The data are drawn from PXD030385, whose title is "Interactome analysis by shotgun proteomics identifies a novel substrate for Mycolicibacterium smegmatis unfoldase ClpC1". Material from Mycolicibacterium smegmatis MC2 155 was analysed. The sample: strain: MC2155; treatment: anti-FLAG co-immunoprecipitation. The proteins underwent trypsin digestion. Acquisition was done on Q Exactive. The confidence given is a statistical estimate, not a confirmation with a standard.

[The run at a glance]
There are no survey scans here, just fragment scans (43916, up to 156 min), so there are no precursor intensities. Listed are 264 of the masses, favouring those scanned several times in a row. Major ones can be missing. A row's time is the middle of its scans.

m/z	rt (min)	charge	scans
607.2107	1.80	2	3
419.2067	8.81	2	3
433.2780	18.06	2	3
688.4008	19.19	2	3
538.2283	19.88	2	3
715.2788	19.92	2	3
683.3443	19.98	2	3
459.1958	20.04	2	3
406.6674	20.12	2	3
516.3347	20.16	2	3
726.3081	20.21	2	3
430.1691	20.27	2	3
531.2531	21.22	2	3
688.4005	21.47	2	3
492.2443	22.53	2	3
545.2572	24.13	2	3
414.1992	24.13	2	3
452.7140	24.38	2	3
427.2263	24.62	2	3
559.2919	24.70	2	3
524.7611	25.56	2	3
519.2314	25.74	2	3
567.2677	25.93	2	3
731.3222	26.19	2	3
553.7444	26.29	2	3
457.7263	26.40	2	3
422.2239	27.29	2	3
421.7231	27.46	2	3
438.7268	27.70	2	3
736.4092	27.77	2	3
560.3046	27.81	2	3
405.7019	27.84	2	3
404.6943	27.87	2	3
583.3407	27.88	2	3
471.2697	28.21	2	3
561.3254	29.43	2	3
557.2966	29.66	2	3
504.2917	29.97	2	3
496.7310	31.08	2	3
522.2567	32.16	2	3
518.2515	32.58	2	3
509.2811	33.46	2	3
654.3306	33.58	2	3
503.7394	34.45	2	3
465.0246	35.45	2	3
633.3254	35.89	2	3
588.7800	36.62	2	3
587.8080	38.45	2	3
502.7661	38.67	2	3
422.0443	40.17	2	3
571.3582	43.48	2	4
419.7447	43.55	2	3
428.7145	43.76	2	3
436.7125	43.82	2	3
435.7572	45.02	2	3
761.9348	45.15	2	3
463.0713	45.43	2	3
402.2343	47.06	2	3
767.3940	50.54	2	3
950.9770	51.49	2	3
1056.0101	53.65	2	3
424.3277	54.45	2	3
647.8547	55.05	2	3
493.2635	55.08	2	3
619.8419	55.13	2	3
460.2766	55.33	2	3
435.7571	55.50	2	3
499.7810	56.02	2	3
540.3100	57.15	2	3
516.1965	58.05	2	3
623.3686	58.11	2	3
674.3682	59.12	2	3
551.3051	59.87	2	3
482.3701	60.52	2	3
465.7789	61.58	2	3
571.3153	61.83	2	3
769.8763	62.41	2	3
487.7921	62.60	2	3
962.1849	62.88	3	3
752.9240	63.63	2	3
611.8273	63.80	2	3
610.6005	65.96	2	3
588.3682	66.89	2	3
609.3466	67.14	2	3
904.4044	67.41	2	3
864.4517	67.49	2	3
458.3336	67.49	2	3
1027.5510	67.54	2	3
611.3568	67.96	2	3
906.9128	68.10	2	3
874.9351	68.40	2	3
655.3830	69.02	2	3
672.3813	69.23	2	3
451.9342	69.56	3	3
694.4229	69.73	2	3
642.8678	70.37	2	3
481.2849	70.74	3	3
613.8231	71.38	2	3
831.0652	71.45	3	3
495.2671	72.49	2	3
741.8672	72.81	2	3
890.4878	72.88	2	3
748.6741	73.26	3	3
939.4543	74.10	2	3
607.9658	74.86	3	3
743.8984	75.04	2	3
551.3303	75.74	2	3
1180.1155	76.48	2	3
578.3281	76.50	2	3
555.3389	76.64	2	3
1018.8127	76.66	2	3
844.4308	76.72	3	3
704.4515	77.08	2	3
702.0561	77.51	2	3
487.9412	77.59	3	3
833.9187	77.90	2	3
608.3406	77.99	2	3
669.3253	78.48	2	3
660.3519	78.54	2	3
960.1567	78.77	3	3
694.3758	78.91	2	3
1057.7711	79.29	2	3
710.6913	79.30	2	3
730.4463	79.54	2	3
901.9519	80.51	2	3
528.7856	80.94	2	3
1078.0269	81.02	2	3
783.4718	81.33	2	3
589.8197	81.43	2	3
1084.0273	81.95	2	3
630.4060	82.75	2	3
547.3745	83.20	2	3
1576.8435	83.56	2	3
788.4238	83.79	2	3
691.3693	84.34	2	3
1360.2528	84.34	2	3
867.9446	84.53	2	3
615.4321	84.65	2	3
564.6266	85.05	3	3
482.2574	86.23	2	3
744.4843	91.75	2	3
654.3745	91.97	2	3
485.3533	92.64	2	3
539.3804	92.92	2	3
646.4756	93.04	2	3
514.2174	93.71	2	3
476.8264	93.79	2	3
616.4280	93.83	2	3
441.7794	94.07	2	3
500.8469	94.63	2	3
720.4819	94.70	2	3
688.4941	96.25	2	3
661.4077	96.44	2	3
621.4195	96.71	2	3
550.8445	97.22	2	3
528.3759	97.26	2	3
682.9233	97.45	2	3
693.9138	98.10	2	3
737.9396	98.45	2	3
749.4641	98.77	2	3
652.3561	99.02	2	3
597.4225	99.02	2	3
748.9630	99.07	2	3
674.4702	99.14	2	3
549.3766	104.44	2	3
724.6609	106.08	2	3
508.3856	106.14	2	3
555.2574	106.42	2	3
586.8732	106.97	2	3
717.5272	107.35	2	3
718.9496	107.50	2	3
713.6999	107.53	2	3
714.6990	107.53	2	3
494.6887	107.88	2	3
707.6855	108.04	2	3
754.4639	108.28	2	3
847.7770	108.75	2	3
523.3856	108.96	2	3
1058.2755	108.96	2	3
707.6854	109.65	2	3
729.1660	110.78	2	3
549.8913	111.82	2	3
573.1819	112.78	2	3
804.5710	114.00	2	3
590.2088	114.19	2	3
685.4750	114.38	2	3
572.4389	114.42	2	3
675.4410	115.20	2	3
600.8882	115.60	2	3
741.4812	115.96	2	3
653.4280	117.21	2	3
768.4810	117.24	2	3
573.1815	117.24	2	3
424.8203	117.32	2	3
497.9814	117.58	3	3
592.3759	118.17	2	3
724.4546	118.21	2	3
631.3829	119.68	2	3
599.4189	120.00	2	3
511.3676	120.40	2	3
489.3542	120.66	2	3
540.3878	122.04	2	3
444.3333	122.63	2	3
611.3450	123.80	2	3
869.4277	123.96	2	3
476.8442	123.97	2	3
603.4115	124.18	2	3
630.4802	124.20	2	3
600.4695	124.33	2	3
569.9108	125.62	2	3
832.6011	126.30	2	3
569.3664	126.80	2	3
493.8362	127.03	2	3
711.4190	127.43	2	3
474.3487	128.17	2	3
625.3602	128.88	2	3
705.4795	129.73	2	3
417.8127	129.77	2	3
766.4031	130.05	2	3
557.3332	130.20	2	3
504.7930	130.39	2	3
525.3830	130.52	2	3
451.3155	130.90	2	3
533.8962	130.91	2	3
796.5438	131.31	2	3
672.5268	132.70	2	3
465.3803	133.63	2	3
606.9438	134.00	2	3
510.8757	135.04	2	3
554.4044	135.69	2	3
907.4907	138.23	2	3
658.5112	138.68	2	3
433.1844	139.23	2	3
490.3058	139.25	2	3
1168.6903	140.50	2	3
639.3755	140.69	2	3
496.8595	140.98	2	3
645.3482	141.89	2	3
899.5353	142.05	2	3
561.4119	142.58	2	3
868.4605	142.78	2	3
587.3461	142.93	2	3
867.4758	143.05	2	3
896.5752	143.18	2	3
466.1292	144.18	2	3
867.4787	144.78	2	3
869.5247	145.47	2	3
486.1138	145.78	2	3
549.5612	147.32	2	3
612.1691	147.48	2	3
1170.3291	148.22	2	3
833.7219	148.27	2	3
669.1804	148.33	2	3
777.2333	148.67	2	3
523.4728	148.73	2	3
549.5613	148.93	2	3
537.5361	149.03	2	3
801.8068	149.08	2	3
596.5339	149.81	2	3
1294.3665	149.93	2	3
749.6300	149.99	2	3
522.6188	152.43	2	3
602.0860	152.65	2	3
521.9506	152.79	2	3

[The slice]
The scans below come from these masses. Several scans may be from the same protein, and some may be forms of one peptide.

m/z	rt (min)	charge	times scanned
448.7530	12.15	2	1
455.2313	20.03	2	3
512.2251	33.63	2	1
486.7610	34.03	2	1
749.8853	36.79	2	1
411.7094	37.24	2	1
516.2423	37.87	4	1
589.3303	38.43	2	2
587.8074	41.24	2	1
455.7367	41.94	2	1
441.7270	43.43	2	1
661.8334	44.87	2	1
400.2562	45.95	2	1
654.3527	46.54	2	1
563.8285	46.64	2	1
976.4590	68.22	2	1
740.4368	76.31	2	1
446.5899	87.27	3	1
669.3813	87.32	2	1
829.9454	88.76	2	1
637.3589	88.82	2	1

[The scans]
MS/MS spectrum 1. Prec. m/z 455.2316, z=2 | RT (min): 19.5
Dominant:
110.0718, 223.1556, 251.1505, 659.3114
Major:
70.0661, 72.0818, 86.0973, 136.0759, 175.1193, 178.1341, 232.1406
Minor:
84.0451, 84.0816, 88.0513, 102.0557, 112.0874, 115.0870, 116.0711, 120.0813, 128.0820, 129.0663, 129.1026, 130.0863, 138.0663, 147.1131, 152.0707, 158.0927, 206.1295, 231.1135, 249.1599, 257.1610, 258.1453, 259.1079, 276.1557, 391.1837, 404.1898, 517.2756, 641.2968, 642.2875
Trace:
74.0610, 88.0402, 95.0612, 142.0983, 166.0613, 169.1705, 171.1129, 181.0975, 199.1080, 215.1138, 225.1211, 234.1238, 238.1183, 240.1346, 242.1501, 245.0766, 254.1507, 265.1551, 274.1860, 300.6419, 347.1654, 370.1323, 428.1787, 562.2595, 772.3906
Fragment ions: 175.1193 [y1 +R]; 232.1406 [y2 +G]; 347.1654 [y3 +D]; 562.2595 [y5 +TN]; 659.3114 [y6 +P]; 772.3906 [y7 +L]; 251.1505 [b2 +HL]; 158.0927 [y1-NH3]; 215.1138 [y2-NH3]; 641.2968 [y6-H2O]; 642.2875 [y6-NH3]; 223.1556 [a2]; 171.1129 [internal PT-CO]; 181.0975 [internal PT-H2O]; 199.1080 [internal PT]; 428.1787 [internal PTND]; 70.0661 [imm. P]; 74.0610 [imm. T]; 86.0973 [imm. L/I]; 88.0402 [imm. D]; 110.0718 [imm. H]; 112.0874 [imm. R-NH3]
Rank 1: HLPTNDGR
How sure: 99%

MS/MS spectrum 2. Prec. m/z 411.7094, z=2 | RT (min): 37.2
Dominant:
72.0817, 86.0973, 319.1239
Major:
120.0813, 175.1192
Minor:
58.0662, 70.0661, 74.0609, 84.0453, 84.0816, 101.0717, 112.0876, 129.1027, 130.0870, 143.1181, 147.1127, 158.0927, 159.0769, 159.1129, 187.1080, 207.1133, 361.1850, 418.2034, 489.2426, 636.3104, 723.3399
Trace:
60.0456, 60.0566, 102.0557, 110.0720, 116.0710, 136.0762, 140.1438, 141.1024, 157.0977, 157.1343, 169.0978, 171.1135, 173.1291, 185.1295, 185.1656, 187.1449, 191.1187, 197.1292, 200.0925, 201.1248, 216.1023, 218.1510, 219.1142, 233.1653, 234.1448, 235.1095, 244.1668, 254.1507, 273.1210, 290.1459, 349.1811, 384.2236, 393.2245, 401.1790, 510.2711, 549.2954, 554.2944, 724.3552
Fragment ions: 175.1192 [y1 +R]; 290.1459 [y2 +D]; 418.2034 [y3 +Q]; 489.2426 [y4 +A]; 636.3104 [y5 +F]; 723.3399 [y6 +S]; 187.1080 [b2 +VS]; 158.0927 [y1-NH3]; 273.1210 [y2-NH3]; 401.1790 [y3-NH3]; 169.0978 [b2-H2O]; 159.1129 [a2]; 191.1187 [internal FA-CO]; 207.1133 [internal SF-CO]; 219.1142 [internal FA]; 235.1095 [internal SF]; 60.0456 [imm. S]; 72.0817 [imm. V]; 84.0453 [imm. Q-NH3]; 101.0717 [imm. Q]; 112.0876 [imm. R-NH3]; 120.0813 [imm. F]
Rank 1: VSFAQDR
How sure: 99%

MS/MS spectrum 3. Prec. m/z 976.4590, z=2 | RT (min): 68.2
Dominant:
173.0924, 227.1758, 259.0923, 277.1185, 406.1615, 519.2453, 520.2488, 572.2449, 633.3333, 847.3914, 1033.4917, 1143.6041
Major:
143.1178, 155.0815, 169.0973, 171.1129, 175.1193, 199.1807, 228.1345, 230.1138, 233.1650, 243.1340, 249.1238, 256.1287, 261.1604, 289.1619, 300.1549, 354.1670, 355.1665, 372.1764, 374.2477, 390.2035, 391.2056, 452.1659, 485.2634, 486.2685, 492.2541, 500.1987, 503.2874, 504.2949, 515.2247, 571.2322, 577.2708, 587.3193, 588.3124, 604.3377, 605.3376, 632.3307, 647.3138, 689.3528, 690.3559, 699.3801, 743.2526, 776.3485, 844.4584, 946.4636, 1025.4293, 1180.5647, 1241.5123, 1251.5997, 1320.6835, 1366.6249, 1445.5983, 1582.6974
Fragment ions: 175.1193 [y1 +R]; 289.1619 [y3 +GG]; 647.3138 [y7]; 776.3485 [y8 +E]; 847.3914 [y9 +A]; 946.4636 [y10 +V]; 1033.4917 [y11 +S]; 1180.5647 [y12 +F]; 1251.5997 [y13 +A]; 1366.6249 [y14 +D]; 1582.6974 [y16 +SE]
Rank 1: LSPASEDAFSVAEGTAEGGR via the M+1 peak
How sure: 99%

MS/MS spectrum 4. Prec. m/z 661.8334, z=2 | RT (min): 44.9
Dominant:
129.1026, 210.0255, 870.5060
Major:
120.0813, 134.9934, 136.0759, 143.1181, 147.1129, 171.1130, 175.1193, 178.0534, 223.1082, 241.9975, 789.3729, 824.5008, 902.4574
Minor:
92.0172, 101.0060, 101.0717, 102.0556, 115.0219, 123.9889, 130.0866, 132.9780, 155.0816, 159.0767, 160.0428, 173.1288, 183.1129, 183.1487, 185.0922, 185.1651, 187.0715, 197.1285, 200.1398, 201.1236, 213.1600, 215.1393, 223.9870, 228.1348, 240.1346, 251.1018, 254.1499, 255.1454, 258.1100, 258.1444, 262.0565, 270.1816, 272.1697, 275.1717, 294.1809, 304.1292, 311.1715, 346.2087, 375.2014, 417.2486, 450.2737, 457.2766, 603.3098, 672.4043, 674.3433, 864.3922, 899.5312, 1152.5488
Fragment ions: 147.1129 [y1 +K]; 275.1717 [y3 +GA]; 346.2087 [y4 +A]; 417.2486 [y5 +A]; 603.3098 [y7 +GE]; 674.3433 [y8 +A]; 789.3729 [y9 +D]; 902.4574 [y10 +I]; 1152.5488 [y12 +SY]; 171.1130 [b2 +VA]; 258.1444 [b3 +S]; 129.1026 [y1-H2O]; 130.0866 [y1-NH3]; 200.1398 [y2-H2O]; 201.1236 [y2-NH3]; 240.1346 [b3-H2O]; 143.1181 [a2]; 258.1100 [internal AGE]; 102.0556 [imm. E]; 136.0759 [imm. Y]
Rank 1: VASYIDAGEAAGAK
How sure: 99%

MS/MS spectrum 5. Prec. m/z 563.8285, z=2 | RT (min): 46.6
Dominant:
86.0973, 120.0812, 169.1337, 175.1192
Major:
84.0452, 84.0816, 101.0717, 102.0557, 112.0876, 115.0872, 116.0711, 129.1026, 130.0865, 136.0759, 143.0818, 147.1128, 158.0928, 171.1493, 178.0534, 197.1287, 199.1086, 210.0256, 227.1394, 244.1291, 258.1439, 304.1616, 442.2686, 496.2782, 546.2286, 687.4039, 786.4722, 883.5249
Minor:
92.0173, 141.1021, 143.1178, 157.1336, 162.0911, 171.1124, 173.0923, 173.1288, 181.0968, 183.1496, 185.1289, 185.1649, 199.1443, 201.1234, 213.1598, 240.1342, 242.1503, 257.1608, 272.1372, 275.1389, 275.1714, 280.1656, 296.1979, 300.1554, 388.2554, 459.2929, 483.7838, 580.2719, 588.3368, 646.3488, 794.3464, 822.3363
Fragment ions: 147.1128 [y1 +K]; 275.1714 [y2 +Q]; 388.2554 [y3 +L]; 459.2929 [y4 +A]; 588.3368 [y5 +E]; 687.4039 [y6 +V]; 786.4722 [y7 +V]; 883.5249 [y8 +P]; 442.2686 [y8²⁺]; 143.0818 [b2 +AA]; 244.1291 [b3 +T]; 129.1026 [y1-H2O]; 130.0865 [y1-NH3]; 257.1608 [y2-H2O]; 258.1439 [y2-NH3]; 483.7838 [y9-H2O²⁺]; 115.0872 [a2]; 296.1979 [internal PVV]; 300.1554 [internal VEA]; 496.2782 [internal PVVEA]; 84.0452 [imm. E-H2O]; 84.0816 [imm. K-NH3]; 86.0973 [imm. L/I]; 101.0717 [imm. Q]; 102.0557 [imm. E]
Rank 1: AATPVVEALQK
How sure: 99%

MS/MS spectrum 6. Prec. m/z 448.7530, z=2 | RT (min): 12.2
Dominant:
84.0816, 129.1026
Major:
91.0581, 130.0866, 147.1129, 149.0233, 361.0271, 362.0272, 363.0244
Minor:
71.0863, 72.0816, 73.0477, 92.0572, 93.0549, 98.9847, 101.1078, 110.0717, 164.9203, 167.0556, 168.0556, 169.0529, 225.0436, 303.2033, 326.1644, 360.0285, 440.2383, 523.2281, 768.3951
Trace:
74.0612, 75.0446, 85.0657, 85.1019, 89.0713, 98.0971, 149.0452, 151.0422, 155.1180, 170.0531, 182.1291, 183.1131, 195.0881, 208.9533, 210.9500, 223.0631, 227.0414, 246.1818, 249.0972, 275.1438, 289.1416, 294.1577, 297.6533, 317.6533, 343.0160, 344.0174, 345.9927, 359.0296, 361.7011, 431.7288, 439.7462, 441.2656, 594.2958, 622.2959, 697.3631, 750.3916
Fragment ions: 147.1129 [y1 +K]; 246.1818 [y2 +V]; 303.2033 [y3 +G]; 697.3631 [y6 +QEH]; 768.3951 [y7 +A]; 594.2958 [b5]; 297.6533 [b5²⁺]; 326.1644 [b6²⁺ +G]; 750.3916 [b7 +V]; 129.1026 [y1-H2O]; 130.0866 [y1-NH3]; 182.1291 [b2-H2O]; 183.1131 [b2-NH3]; 289.1416 [b5-NH3²⁺]; 317.6533 [b6-NH3²⁺]; 101.1078 [a1]; 439.7462 [prec-H2O²⁺]; 440.2383 [prec-NH3²⁺]; 294.1577 [internal HGV]; 72.0816 [imm. V]; 84.0816 [imm. K-NH3]; 110.0717 [imm. H]
Rank 1: KAQEHGVK
How sure: 99%

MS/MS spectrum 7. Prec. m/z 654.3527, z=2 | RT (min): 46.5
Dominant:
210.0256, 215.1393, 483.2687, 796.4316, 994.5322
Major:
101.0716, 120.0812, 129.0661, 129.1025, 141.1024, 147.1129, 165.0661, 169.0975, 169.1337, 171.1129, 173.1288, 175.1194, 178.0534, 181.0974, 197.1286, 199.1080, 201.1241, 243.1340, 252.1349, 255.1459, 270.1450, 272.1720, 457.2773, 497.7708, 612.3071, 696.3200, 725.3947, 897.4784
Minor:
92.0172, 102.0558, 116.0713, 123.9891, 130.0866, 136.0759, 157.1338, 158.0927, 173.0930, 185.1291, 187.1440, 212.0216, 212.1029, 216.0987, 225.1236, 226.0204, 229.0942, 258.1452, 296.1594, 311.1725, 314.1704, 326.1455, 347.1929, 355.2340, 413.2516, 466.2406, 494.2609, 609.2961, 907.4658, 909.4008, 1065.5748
Fragment ions: 175.1194 [y1 +R]; 272.1720 [y2 +P]; 483.2687 [y4 +PN]; 612.3071 [y5 +E]; 725.3947 [y6 +I]; 796.4316 [y7 +A]; 897.4784 [y8 +T]; 994.5322 [y9 +P]; 497.7708 [y9²⁺]; 1065.5748 [y10 +A]; 243.1340 [b2 +EI]; 314.1704 [b3 +A]; 158.0927 [y1-NH3]; 255.1459 [y2-NH3]; 466.2406 [y4-NH3]; 225.1236 [b2-H2O]; 296.1594 [b3-H2O]; 494.2609 [b5-H2O]; 102.0558 [a1]; 215.1393 [a2]; 141.1024 [internal AP-CO]; 157.1338 [internal IA-CO]; 169.0975 [internal AP]; 171.1129 [internal PT-CO]; 173.0930 [internal TA]; 181.0974 [internal PT-H2O]; 185.1291 [internal IA]; 199.1080 [internal PT]; 212.1029 [internal PN]; 252.1349 [internal APT-H2O]; 270.1450 [internal APT]
Rank 1: EIAPTAIEPNPR
How sure: 99%

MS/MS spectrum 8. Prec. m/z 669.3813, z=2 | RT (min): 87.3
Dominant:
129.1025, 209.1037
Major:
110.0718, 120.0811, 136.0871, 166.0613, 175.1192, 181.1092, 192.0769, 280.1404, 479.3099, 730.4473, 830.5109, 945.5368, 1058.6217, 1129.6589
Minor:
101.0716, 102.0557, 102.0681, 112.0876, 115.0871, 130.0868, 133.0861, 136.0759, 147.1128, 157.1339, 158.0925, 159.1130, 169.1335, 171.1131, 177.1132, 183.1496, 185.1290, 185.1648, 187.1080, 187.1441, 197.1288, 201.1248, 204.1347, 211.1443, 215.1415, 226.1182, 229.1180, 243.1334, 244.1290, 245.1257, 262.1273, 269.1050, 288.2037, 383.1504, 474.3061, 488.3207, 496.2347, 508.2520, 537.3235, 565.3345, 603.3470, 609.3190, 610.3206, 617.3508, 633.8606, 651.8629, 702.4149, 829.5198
Fragment ions: 175.1192 [y1 +R]; 474.3061 [y4 +LVS]; 603.3470 [y5 +E]; 702.4149 [y6 +V]; 830.5109 [y7 +K]; 945.5368 [y8 +D]; 1058.6217 [y9 +L]; 1129.6589 [y10 +A]; 565.3345 [y10²⁺]; 633.8606 [y11²⁺ +H]; 209.1037 [b2 +AH]; 280.1404 [b3 +A]; 508.2520 [b5 +LD]; 158.0925 [y1-NH3]; 245.1257 [y2-NH3]; 262.1273 [b3-H2O]; 181.1092 [a2]; 157.1339 [internal AL-CO]; 159.1130 [internal VS-CO]; 185.1290 [internal AL]; 187.1080 [internal VS]; 201.1248 [internal LD-CO]; 215.1415 [internal EL-CO]; 229.1180 [internal LD]; 243.1334 [internal EL]; 244.1290 [internal DK]; 102.0557 [imm. E]; 110.0718 [imm. H]; 112.0876 [imm. R-NH3]
Rank 1: AHALDKVELVSR
How sure: 99%

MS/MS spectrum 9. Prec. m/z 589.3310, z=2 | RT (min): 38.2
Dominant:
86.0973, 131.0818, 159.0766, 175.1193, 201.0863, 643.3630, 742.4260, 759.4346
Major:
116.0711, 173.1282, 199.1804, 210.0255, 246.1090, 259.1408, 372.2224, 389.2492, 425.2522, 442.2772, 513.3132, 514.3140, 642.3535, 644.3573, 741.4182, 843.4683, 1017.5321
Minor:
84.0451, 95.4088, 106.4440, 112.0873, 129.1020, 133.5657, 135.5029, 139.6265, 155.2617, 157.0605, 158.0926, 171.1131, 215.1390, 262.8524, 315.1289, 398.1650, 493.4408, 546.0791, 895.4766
Fragment ions: 175.1193 [y1 +R]; 159.0766 [b2 +TG]; 158.0926 [y1-NH3]; 131.0818 [a2]; 84.0451 [imm. E-H2O]; 112.0873 [imm. R-NH3]
Rank 1: TGEAVRVAAFR via the M+1 peak
How sure: 35%

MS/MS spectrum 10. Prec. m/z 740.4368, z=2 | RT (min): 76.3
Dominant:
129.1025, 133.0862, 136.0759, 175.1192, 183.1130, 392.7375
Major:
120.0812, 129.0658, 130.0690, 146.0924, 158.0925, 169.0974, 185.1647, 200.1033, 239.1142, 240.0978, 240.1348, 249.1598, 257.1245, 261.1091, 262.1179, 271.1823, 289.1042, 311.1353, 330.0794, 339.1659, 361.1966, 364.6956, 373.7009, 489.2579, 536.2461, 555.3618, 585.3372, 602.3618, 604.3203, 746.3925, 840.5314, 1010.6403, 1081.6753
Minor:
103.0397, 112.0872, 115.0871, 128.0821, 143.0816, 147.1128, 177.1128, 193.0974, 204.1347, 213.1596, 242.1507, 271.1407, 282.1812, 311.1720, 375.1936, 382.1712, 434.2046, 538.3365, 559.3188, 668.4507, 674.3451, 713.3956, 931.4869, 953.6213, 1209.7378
Fragment ions: 175.1192 [y1 +R]; 555.3618 [y5]; 668.4507 [y6 +I]; 840.5314 [y8 +TA]; 953.6213 [y9 +L]; 1010.6403 [y10 +G]; 1081.6753 [y11 +A]; 1209.7378 [y12 +Q]; 143.0816 [b2 +AA]; 271.1407 [b3 +Q]; 158.0925 [y1-NH3]; 538.3365 [y5-NH3]; 382.1712 [b4-NH3]; 115.0871 [a2]; 242.1507 [internal AGL]; 257.1245 [internal QAG]; 282.1812 [internal AIP]; 112.0872 [imm. R-NH3]
Rank 1: AAQQAGLTAIPAIVR
How sure: 99%

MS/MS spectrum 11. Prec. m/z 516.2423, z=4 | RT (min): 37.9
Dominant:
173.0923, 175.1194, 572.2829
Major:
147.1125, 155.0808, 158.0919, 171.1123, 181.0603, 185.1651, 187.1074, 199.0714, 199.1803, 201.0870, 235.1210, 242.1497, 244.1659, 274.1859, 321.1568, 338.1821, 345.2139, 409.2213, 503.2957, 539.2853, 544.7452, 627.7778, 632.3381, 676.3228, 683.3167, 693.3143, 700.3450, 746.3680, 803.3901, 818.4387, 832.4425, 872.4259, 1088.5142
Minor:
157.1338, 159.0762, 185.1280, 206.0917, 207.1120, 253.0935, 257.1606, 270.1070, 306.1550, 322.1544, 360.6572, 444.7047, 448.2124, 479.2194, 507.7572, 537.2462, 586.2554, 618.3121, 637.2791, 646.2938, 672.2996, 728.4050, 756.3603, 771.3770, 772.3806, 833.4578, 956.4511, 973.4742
Fragment ions: 175.1194 [y1 +R]; 338.1821 [y2 +Y]; 409.2213 [y3 +A]; 572.2829 [y4 +Y]; 700.3450 [y5 +Q]; 771.3770 [y6 +A]; 872.4259 [y7 +T]; 973.4742 [y8 +T]; 1088.5142 [y9 +D]; 448.2124 [y16⁴⁺]; 201.0870 [b2 +AE]; 544.7452 [b11²⁺]; 158.0919 [y1-NH3]; 321.1568 [y2-NH3]; 683.3167 [y5-NH3]; 956.4511 [y8-NH3]; 646.2938 [b7-H2O]; 586.2554 [b12-H2O²⁺]; 672.2996 [b14-H2O²⁺]; 173.0923 [a2]; 159.0762 [internal SA]; 235.1210 [internal PH]; 253.0935 [internal HD]; 306.1550 [internal APH]; 772.3806 [y6 13C]
Rank 1: AEAPHSAATHDTTAQYAYR via the M+1 peak
How sure: 99%

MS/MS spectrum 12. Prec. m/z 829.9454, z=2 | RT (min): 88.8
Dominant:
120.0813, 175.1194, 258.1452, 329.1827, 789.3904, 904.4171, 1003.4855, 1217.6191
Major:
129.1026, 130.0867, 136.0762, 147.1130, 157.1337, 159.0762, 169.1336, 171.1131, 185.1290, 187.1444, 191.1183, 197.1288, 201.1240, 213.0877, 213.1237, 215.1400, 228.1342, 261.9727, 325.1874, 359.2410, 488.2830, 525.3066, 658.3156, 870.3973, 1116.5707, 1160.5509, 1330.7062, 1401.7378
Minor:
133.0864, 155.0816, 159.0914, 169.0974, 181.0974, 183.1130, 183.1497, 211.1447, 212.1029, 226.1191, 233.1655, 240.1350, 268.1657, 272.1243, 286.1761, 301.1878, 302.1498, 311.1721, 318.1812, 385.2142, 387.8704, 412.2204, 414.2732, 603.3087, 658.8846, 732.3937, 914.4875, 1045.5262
Fragment ions: 175.1194 [y1 +R]; 359.2410 [y3 +LA]; 488.2830 [y4 +E]; 603.3087 [y5 +D]; 789.3904 [y6 +W]; 904.4171 [y7 +D]; 1003.4855 [y8 +V]; 1116.5707 [y9 +L]; 1217.6191 [y10 +T]; 1330.7062 [y11 +I]; 1401.7378 [y12 +A]; 159.0762 [b2 +TG]; 258.1452 [b3 +V]; 329.1827 [b4 +A]; 240.1350 [b3-H2O]; 311.1721 [b4-H2O]; 525.3066 [b6-H2O]; 301.1878 [a4]; 157.1337 [internal AI-CO]; 171.1131 [internal VA]; 185.1290 [internal AI]; 187.1444 [internal IT-CO]; 197.1288 [internal IT-H2O]; 215.1400 [internal IT]; 228.1342 [internal GVA]; 268.1657 [internal AIT-H2O]; 286.1761 [internal AIT]; 159.0914 [imm. W]
Rank 1: TGVAITLVDWDELAR
How sure: 99%

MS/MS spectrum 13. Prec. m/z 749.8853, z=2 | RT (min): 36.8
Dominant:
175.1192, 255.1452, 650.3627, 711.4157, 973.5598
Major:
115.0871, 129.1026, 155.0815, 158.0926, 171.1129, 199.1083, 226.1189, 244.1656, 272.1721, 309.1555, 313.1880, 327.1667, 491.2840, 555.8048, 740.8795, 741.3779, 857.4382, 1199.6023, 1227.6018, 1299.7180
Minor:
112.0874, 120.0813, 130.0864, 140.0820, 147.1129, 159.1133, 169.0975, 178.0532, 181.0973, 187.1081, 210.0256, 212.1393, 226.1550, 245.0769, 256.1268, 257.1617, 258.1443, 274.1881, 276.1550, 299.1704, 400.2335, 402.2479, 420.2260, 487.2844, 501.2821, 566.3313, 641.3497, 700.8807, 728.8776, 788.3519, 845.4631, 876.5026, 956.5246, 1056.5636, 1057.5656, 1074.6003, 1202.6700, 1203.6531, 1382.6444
Fragment ions: 175.1192 [y1 +R]; 272.1721 [y2 +P]; 400.2335 [y4 +GA]; 501.2821 [y5 +T]; 711.4157 [y7 +PL]; 491.2840 [y9²⁺ +NR]; 555.8048 [y10²⁺ +E]; 187.1081 [b2 +VS]; 788.3519 [b7]; 1227.6018 [b12]; 158.0926 [y1-NH3]; 255.1452 [y2-NH3]; 169.0975 [b2-H2O]; 256.1268 [b3-H2O]; 159.1133 [a2]; 1199.6023 [a12]; 740.8795 [prec-H2O²⁺]; 741.3779 [prec-NH3²⁺]; 226.1189 [internal GAP]; 327.1667 [internal TGAP]; 112.0874 [imm. R-NH3]
Rank 1: VSSDENRPLTGAPR
How sure: 99%

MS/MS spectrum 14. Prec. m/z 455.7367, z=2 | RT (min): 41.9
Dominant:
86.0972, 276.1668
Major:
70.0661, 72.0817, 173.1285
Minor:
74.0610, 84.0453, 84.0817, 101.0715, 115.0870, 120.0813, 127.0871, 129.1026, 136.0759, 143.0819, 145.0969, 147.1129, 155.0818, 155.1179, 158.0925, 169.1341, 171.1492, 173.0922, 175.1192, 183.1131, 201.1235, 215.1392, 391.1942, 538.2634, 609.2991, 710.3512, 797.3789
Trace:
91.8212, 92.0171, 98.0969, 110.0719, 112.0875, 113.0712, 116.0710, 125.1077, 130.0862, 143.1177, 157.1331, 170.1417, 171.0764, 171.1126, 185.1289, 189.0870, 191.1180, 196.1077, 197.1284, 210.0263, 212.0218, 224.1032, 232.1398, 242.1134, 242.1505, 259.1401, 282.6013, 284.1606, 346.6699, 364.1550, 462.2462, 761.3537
Fragment ions: 175.1192 [y1 +R]; 276.1668 [y2 +T]; 391.1942 [y3 +D]; 538.2634 [y4 +F]; 609.2991 [y5 +A]; 710.3512 [y6 +T]; 797.3789 [y7 +S]; 201.1235 [b2 +LS]; 158.0925 [y1-NH3]; 259.1401 [y2-NH3]; 346.6699 [y6-H2O²⁺]; 183.1131 [b2-H2O]; 284.1606 [b3-H2O]; 173.1285 [a2]; 145.0969 [internal TA-CO]; 155.0818 [internal TA-H2O]; 171.0764 [internal ST-H2O]; 173.0922 [internal TA]; 189.0870 [internal ST]; 74.0610 [imm. T]; 86.0972 [imm. L/I]; 112.0875 [imm. R-NH3]; 120.0813 [imm. F]
Rank 1: LSTAFDTR
How sure: 99%

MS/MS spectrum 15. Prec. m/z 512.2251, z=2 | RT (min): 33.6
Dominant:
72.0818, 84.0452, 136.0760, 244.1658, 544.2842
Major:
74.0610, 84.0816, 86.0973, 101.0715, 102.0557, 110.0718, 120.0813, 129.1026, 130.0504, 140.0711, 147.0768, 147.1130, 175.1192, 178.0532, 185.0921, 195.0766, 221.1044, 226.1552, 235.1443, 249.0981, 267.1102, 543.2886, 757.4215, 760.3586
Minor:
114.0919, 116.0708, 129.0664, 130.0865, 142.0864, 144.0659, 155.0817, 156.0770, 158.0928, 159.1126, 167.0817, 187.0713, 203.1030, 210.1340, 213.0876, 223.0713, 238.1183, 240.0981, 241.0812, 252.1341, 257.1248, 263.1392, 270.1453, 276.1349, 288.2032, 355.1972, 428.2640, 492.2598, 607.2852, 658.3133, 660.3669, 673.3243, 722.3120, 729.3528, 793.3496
Fragment ions: 175.1192 [y1 +R]; 288.2032 [y2 +L]; 492.2598 [y4 +GM[Oxidation]]; 607.2852 [y5 +D]; 722.3120 [y6 +D]; 793.3496 [y7 +A]; 158.0928 [y1-NH3]; 428.2640 [y4-CH4SO]; 238.1183 [y4-NH3²⁺]; 543.2886 [y5-CH4SO]; 658.3133 [y6-CH4SO]; 729.3528 [y7-CH4SO]; 213.0876 [b2-H2O]; 102.0557 [a1]; 203.1030 [a2]; 74.0610 [imm. T]; 84.0452 [imm. E-H2O]; 86.0973 [imm. L/I]
Rank 1: ETADDGM[Oxidation]LR
How sure: 90%

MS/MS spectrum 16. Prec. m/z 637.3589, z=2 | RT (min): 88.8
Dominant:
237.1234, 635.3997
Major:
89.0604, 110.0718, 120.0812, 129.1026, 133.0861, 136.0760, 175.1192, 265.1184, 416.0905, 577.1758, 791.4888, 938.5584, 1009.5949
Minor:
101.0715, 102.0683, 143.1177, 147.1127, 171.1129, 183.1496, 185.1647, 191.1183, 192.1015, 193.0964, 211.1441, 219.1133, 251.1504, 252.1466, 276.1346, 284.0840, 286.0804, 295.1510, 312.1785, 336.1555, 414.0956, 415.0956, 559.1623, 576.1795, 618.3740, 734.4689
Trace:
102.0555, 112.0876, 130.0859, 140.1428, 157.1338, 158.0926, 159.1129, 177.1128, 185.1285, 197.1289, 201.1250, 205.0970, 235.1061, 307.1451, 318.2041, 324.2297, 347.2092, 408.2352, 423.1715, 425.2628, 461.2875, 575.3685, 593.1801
Fragment ions: 175.1192 [y1 +R]; 312.1785 [y2 +H]; 425.2628 [y3 +L]; 635.3997 [y5 +PL]; 318.2041 [y5²⁺]; 734.4689 [y6 +V]; 791.4888 [y7 +G]; 938.5584 [y8 +F]; 1009.5949 [y9 +A]; 265.1184 [b2 +TY]; 336.1555 [b3 +A]; 158.0926 [y1-NH3]; 295.1510 [y2-NH3]; 408.2352 [y3-NH3]; 618.3740 [y5-NH3]; 237.1234 [a2]; 183.1496 [internal PL-CO]; 191.1183 [internal AF-CO]; 197.1289 [internal VP]; 205.0970 [internal FG]; 211.1441 [internal PL]; 219.1133 [internal AF]; 235.1061 [internal YA]; 251.1504 [internal LH]; 276.1346 [internal AFG]; 324.2297 [internal PLL]; 461.2875 [internal PLLH]; 110.0718 [imm. H]; 112.0876 [imm. R-NH3]; 120.0812 [imm. F]; 136.0760 [imm. Y]
Rank 1: TYAFGVPLLHR
How sure: 99%

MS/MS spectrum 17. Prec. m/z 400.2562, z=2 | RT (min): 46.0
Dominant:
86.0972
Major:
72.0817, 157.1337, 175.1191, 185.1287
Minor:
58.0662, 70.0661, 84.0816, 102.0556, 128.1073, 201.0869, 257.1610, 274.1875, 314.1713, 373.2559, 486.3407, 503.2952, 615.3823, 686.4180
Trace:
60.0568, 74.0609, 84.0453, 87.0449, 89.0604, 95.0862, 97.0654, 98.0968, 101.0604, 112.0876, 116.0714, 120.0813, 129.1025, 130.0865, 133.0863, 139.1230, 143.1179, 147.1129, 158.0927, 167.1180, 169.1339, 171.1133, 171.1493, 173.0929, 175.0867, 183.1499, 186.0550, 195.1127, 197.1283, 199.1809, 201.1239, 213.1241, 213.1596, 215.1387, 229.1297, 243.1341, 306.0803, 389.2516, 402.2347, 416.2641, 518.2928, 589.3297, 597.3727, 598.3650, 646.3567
Fragment ions: 175.1191 [y1 +R]; 274.1875 [y2 +V]; 373.2559 [y3 +V]; 486.3407 [y4 +L]; 615.3823 [y5 +E]; 686.4180 [y6 +A]; 185.1287 [b2 +LA]; 314.1713 [b3 +E]; 158.0927 [y1-NH3]; 257.1610 [y2-NH3]; 597.3727 [y5-H2O]; 167.1180 [b2-H2O]; 157.1337 [a2]; 173.0929 [internal AE-CO]; 201.0869 [internal AE]; 213.1596 [internal LV]; 215.1387 [internal EL-CO]; 243.1341 [internal EL]; 72.0817 [imm. V]; 84.0453 [imm. E-H2O]; 86.0972 [imm. L/I]; 102.0556 [imm. E]; 112.0876 [imm. R-NH3]
Rank 1: LAELVVR
How sure: 99%

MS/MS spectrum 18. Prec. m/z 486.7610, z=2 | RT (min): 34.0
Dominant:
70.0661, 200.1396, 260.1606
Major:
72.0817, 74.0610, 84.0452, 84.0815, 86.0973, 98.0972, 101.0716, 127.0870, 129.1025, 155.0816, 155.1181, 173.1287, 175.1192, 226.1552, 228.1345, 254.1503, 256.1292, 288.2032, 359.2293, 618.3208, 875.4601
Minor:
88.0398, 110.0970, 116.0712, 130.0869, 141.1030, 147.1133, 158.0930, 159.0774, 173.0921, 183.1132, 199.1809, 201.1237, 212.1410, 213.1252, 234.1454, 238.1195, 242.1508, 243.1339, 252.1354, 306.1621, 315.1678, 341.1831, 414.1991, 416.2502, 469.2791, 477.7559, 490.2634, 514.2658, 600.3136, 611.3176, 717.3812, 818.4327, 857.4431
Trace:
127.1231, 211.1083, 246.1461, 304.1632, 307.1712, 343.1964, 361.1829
Fragment ions: 175.1192 [y1 +R]; 304.1632 [y2 +E]; 490.2634 [y4 +SV]; 618.3208 [y5 +Q]; 717.3812 [y6 +V]; 818.4327 [y7 +T]; 875.4601 [y8 +G]; 155.0816 [b2 +PG]; 256.1292 [b3 +T]; 158.0930 [y1-NH3]; 600.3136 [y5-H2O]; 857.4431 [y8-H2O]; 238.1195 [b3-H2O]; 127.0870 [a2]; 228.1345 [a3]; 477.7559 [prec-H2O²⁺]; 315.1678 [internal VQS]; 70.0661 [imm. P]; 72.0817 [imm. V]; 74.0610 [imm. T]; 84.0452 [imm. E-H2O]; 101.0716 [imm. Q]
Rank 1: PGTVQSVER
How sure: 99%

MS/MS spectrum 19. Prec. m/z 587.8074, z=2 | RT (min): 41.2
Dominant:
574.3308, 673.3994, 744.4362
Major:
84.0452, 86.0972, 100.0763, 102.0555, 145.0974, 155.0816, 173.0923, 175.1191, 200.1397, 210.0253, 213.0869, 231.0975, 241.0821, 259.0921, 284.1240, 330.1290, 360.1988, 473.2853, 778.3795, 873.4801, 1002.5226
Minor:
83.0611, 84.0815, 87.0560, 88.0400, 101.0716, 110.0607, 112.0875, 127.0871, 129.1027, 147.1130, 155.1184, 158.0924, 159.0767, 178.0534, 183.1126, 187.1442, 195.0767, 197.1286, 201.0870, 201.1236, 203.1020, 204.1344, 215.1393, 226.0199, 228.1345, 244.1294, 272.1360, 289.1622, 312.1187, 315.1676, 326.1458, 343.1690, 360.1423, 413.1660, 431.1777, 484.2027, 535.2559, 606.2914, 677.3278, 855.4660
Fragment ions: 175.1191 [y1 +R]; 289.1622 [y2 +N]; 360.1988 [y3 +A]; 473.2853 [y4 +L]; 574.3308 [y5 +T]; 673.3994 [y6 +V]; 744.4362 [y7 +A]; 873.4801 [y8 +E]; 1002.5226 [y9 +E]; 173.0923 [b2 +AT]; 431.1777 [b4 +EE]; 158.0924 [y1-NH3]; 272.1360 [y2-NH3]; 343.1690 [y3-NH3]; 855.4660 [y8-H2O]; 155.0816 [b2-H2O]; 284.1240 [b3-H2O]; 413.1660 [b4-H2O]; 484.2027 [b5-H2O]; 145.0974 [a2]; 183.1126 [internal VT-H2O]; 187.1442 [internal TL-CO]; 197.1286 [internal TL-H2O]; 201.0870 [internal EA]; 201.1236 [internal VT]; 203.1020 [internal TE-CO]; 213.0869 [internal TE-H2O]; 215.1393 [internal TL]; 231.0975 [internal TE]; 241.0821 [internal EE-H2O]; 259.0921 [internal EE]; 312.1187 [internal EEA-H2O]; 330.1290 [internal EEA]; 360.1423 [internal TEE]; 84.0452 [imm. E-H2O]; 86.0972 [imm. L/I]; 87.0560 [imm. N]; 102.0555 [imm. E]; 112.0875 [imm. R-NH3]
Rank 1: ATEEAVTLANR
How sure: 99%

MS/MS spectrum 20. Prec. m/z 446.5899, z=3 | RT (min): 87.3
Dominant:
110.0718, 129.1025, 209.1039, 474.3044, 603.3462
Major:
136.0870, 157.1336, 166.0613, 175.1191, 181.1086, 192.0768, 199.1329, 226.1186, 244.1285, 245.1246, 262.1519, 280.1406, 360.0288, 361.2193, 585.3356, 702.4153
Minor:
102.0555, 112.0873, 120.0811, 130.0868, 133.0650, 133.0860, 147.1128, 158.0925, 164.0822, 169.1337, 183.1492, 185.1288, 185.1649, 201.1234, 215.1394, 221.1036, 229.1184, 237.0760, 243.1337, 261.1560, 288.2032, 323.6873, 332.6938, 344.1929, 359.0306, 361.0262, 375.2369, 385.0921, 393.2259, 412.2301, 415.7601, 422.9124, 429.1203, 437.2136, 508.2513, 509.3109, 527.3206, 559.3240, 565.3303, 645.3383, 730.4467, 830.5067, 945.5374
The same neutral mass as scan 8, in a different charge state and at about the same time. The peaks in common include scan 8's b5, y1, y4, y5, y6, y7, y8 and y10²⁺.
Fragment ions: 175.1191 [y1 +R]; 262.1519 [y2 +S]; 361.2193 [y3 +V]; 474.3044 [y4 +L]; 603.3462 [y5 +E]; 702.4153 [y6 +V]; 830.5067 [y7 +K]; 415.7601 [y7²⁺]; 945.5374 [y8 +D]; 565.3303 [y10²⁺ +AL]; 422.9124 [y11³⁺ +H]; 209.1039 [b2 +AH]; 280.1406 [b3 +A]; 393.2259 [b4 +L]; 508.2513 [b5 +D]; 158.0925 [y1-NH3]; 245.1246 [y2-NH3]; 344.1929 [y3-NH3]; 585.3356 [y5-H2O]; 181.1086 [a2]; 157.1336 [internal AL-CO]; 185.1288 [internal AL]; 201.1234 [internal LD-CO]; 215.1394 [internal EL-CO]; 229.1184 [internal LD]; 243.1337 [internal EL]; 244.1285 [internal DK]; 437.2136 [internal HALD]; 102.0555 [imm. E]; 110.0718 [imm. H]; 112.0873 [imm. R-NH3]
Rank 1: AHALDKVELVSR
How sure: 99%

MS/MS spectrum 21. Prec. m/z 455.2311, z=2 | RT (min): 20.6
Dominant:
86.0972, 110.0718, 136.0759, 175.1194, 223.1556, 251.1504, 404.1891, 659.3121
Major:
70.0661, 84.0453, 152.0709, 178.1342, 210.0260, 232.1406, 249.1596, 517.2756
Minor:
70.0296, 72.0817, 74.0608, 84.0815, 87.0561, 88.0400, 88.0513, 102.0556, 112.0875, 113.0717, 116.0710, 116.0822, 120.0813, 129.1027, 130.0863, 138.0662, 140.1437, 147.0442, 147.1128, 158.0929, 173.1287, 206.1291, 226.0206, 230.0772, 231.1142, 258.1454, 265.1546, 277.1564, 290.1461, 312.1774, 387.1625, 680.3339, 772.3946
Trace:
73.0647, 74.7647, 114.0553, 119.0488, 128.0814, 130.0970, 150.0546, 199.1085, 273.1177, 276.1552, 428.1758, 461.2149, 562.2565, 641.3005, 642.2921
The same precursor as scan 1. Shared peaks include that scan's b2, y1, y2, y5, y6 and y7.
Fragment ions: 175.1194 [y1 +R]; 232.1406 [y2 +G]; 461.2149 [y4 +ND]; 562.2565 [y5 +T]; 659.3121 [y6 +P]; 772.3946 [y7 +L]; 251.1504 [b2 +HL]; 158.0929 [y1-NH3]; 273.1177 [y5-NH3²⁺]; 641.3005 [y6-H2O]; 223.1556 [a2]; 199.1085 [internal PT]; 230.0772 [internal ND]; 428.1758 [internal PTND]; 70.0661 [imm. P]; 74.0608 [imm. T]; 86.0972 [imm. L/I]; 87.0561 [imm. N]; 88.0400 [imm. D]; 110.0718 [imm. H]; 112.0875 [imm. R-NH3]
Rank 1: HLPTNDGR
How sure: 99%

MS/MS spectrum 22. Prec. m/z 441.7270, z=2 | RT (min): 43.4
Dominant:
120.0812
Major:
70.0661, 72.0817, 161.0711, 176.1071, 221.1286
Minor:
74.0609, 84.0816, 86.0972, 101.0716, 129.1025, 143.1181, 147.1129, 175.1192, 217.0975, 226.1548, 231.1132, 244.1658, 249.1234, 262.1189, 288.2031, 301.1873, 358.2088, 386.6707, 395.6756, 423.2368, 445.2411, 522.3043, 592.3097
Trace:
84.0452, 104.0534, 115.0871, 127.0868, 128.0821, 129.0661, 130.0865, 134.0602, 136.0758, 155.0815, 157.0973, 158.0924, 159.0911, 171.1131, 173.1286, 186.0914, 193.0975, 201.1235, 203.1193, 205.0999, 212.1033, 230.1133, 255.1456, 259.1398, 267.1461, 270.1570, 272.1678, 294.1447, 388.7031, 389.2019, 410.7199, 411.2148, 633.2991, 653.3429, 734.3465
Fragment ions: 175.1192 [y1 +R]; 423.2368 [y3 +FT]; 522.3043 [y4 +V]; 653.3429 [y5 +M]; 129.0661 [b2 +GA]; 230.1133 [b3 +T]; 158.0924 [y1-NH3]; 259.1398 [y2-NH3]; 212.1033 [b3-H2O]; 101.0716 [a2]; 72.0817 [imm. V]; 74.0609 [imm. T]; 104.0534 [imm. M]; 120.0812 [imm. F]
Rank 1: GATMVFTR
How sure: 90%

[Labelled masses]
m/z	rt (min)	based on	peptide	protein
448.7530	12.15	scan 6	KAQEHGVK	rpsK
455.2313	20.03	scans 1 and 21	HLPTNDGR	rhlE
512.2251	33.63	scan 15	ETADDGM[Oxidation]LR	parB
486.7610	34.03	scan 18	PGTVQSVER	Glycerol operon regulatory protein (A0R727)
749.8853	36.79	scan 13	VSSDENRPLTGAPR	rhlE
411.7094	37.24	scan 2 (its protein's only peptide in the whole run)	VSFAQDR	Extracellular solute-binding protein (I7FKV9) (rests on one peptide)
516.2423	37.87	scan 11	AEAPHSAATHDTTAQYAYR via the M+1 peak	rhlE
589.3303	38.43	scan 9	TGEAVRVAAFR via the M+1 peak (only a guess)	Glycerol operon regulatory protein (A0R727), if the peptide is right
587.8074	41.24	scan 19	ATEEAVTLANR	parB
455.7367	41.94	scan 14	LSTAFDTR	parB
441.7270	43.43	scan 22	GATMVFTR	rhlE
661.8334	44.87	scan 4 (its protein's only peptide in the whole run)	VASYIDAGEAAGAK	methylmalonate-semialdehyde dehydrogenase (CoA acylating) (I7FBH2) (rests on one peptide)
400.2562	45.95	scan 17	LAELVVR	Glycerol operon regulatory protein (A0R727)
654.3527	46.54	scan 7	EIAPTAIEPNPR	parB
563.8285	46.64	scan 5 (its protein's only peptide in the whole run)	AATPVVEALQK	cysG (rests on one peptide)
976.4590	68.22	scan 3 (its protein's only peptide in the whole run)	LSPASEDAFSVAEGTAEGGR via the M+1 peak	Extracellular solute-binding protein (I7FKV9) (rests on one peptide)
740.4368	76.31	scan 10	AAQQAGLTAIPAIVR	parB
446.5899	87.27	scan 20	AHALDKVELVSR	rhlE
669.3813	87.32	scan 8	AHALDKVELVSR	rhlE
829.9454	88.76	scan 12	TGVAITLVDWDELAR	rhlE
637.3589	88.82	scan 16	TYAFGVPLLHR	rhlE

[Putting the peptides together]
- Scans 1, 8, 11, 12, 13, 16, 20, 21 and 22: 7 peptides of RNA helicase (rhlE, I7G5C3). These scans cover residues 69-93, 117-124, 232-262, 270-277 and 366-380 of its 514 residues.
- Scans 2 and 3: 2 peptides of Extracellular solute-binding protein (MSMEI_2889, I7FKV9). These scans cover residues 160-166 and 355-374 of its 555 residues.
- Scans 7, 10, 14, 15 and 19: 5 peptides of Chromosome-partitioning protein parB (parB, I7GC04). These scans cover residues 88-99, 150-173, 275-285 and 310-317 of its 351 residues.
- Scans 17 and 18: 2 peptides of Glycerol operon regulatory protein (MSMEG_6757, A0R727). These scans cover residues 2-10 and 232-238 of its 253 residues. Scan 9 may belong here too.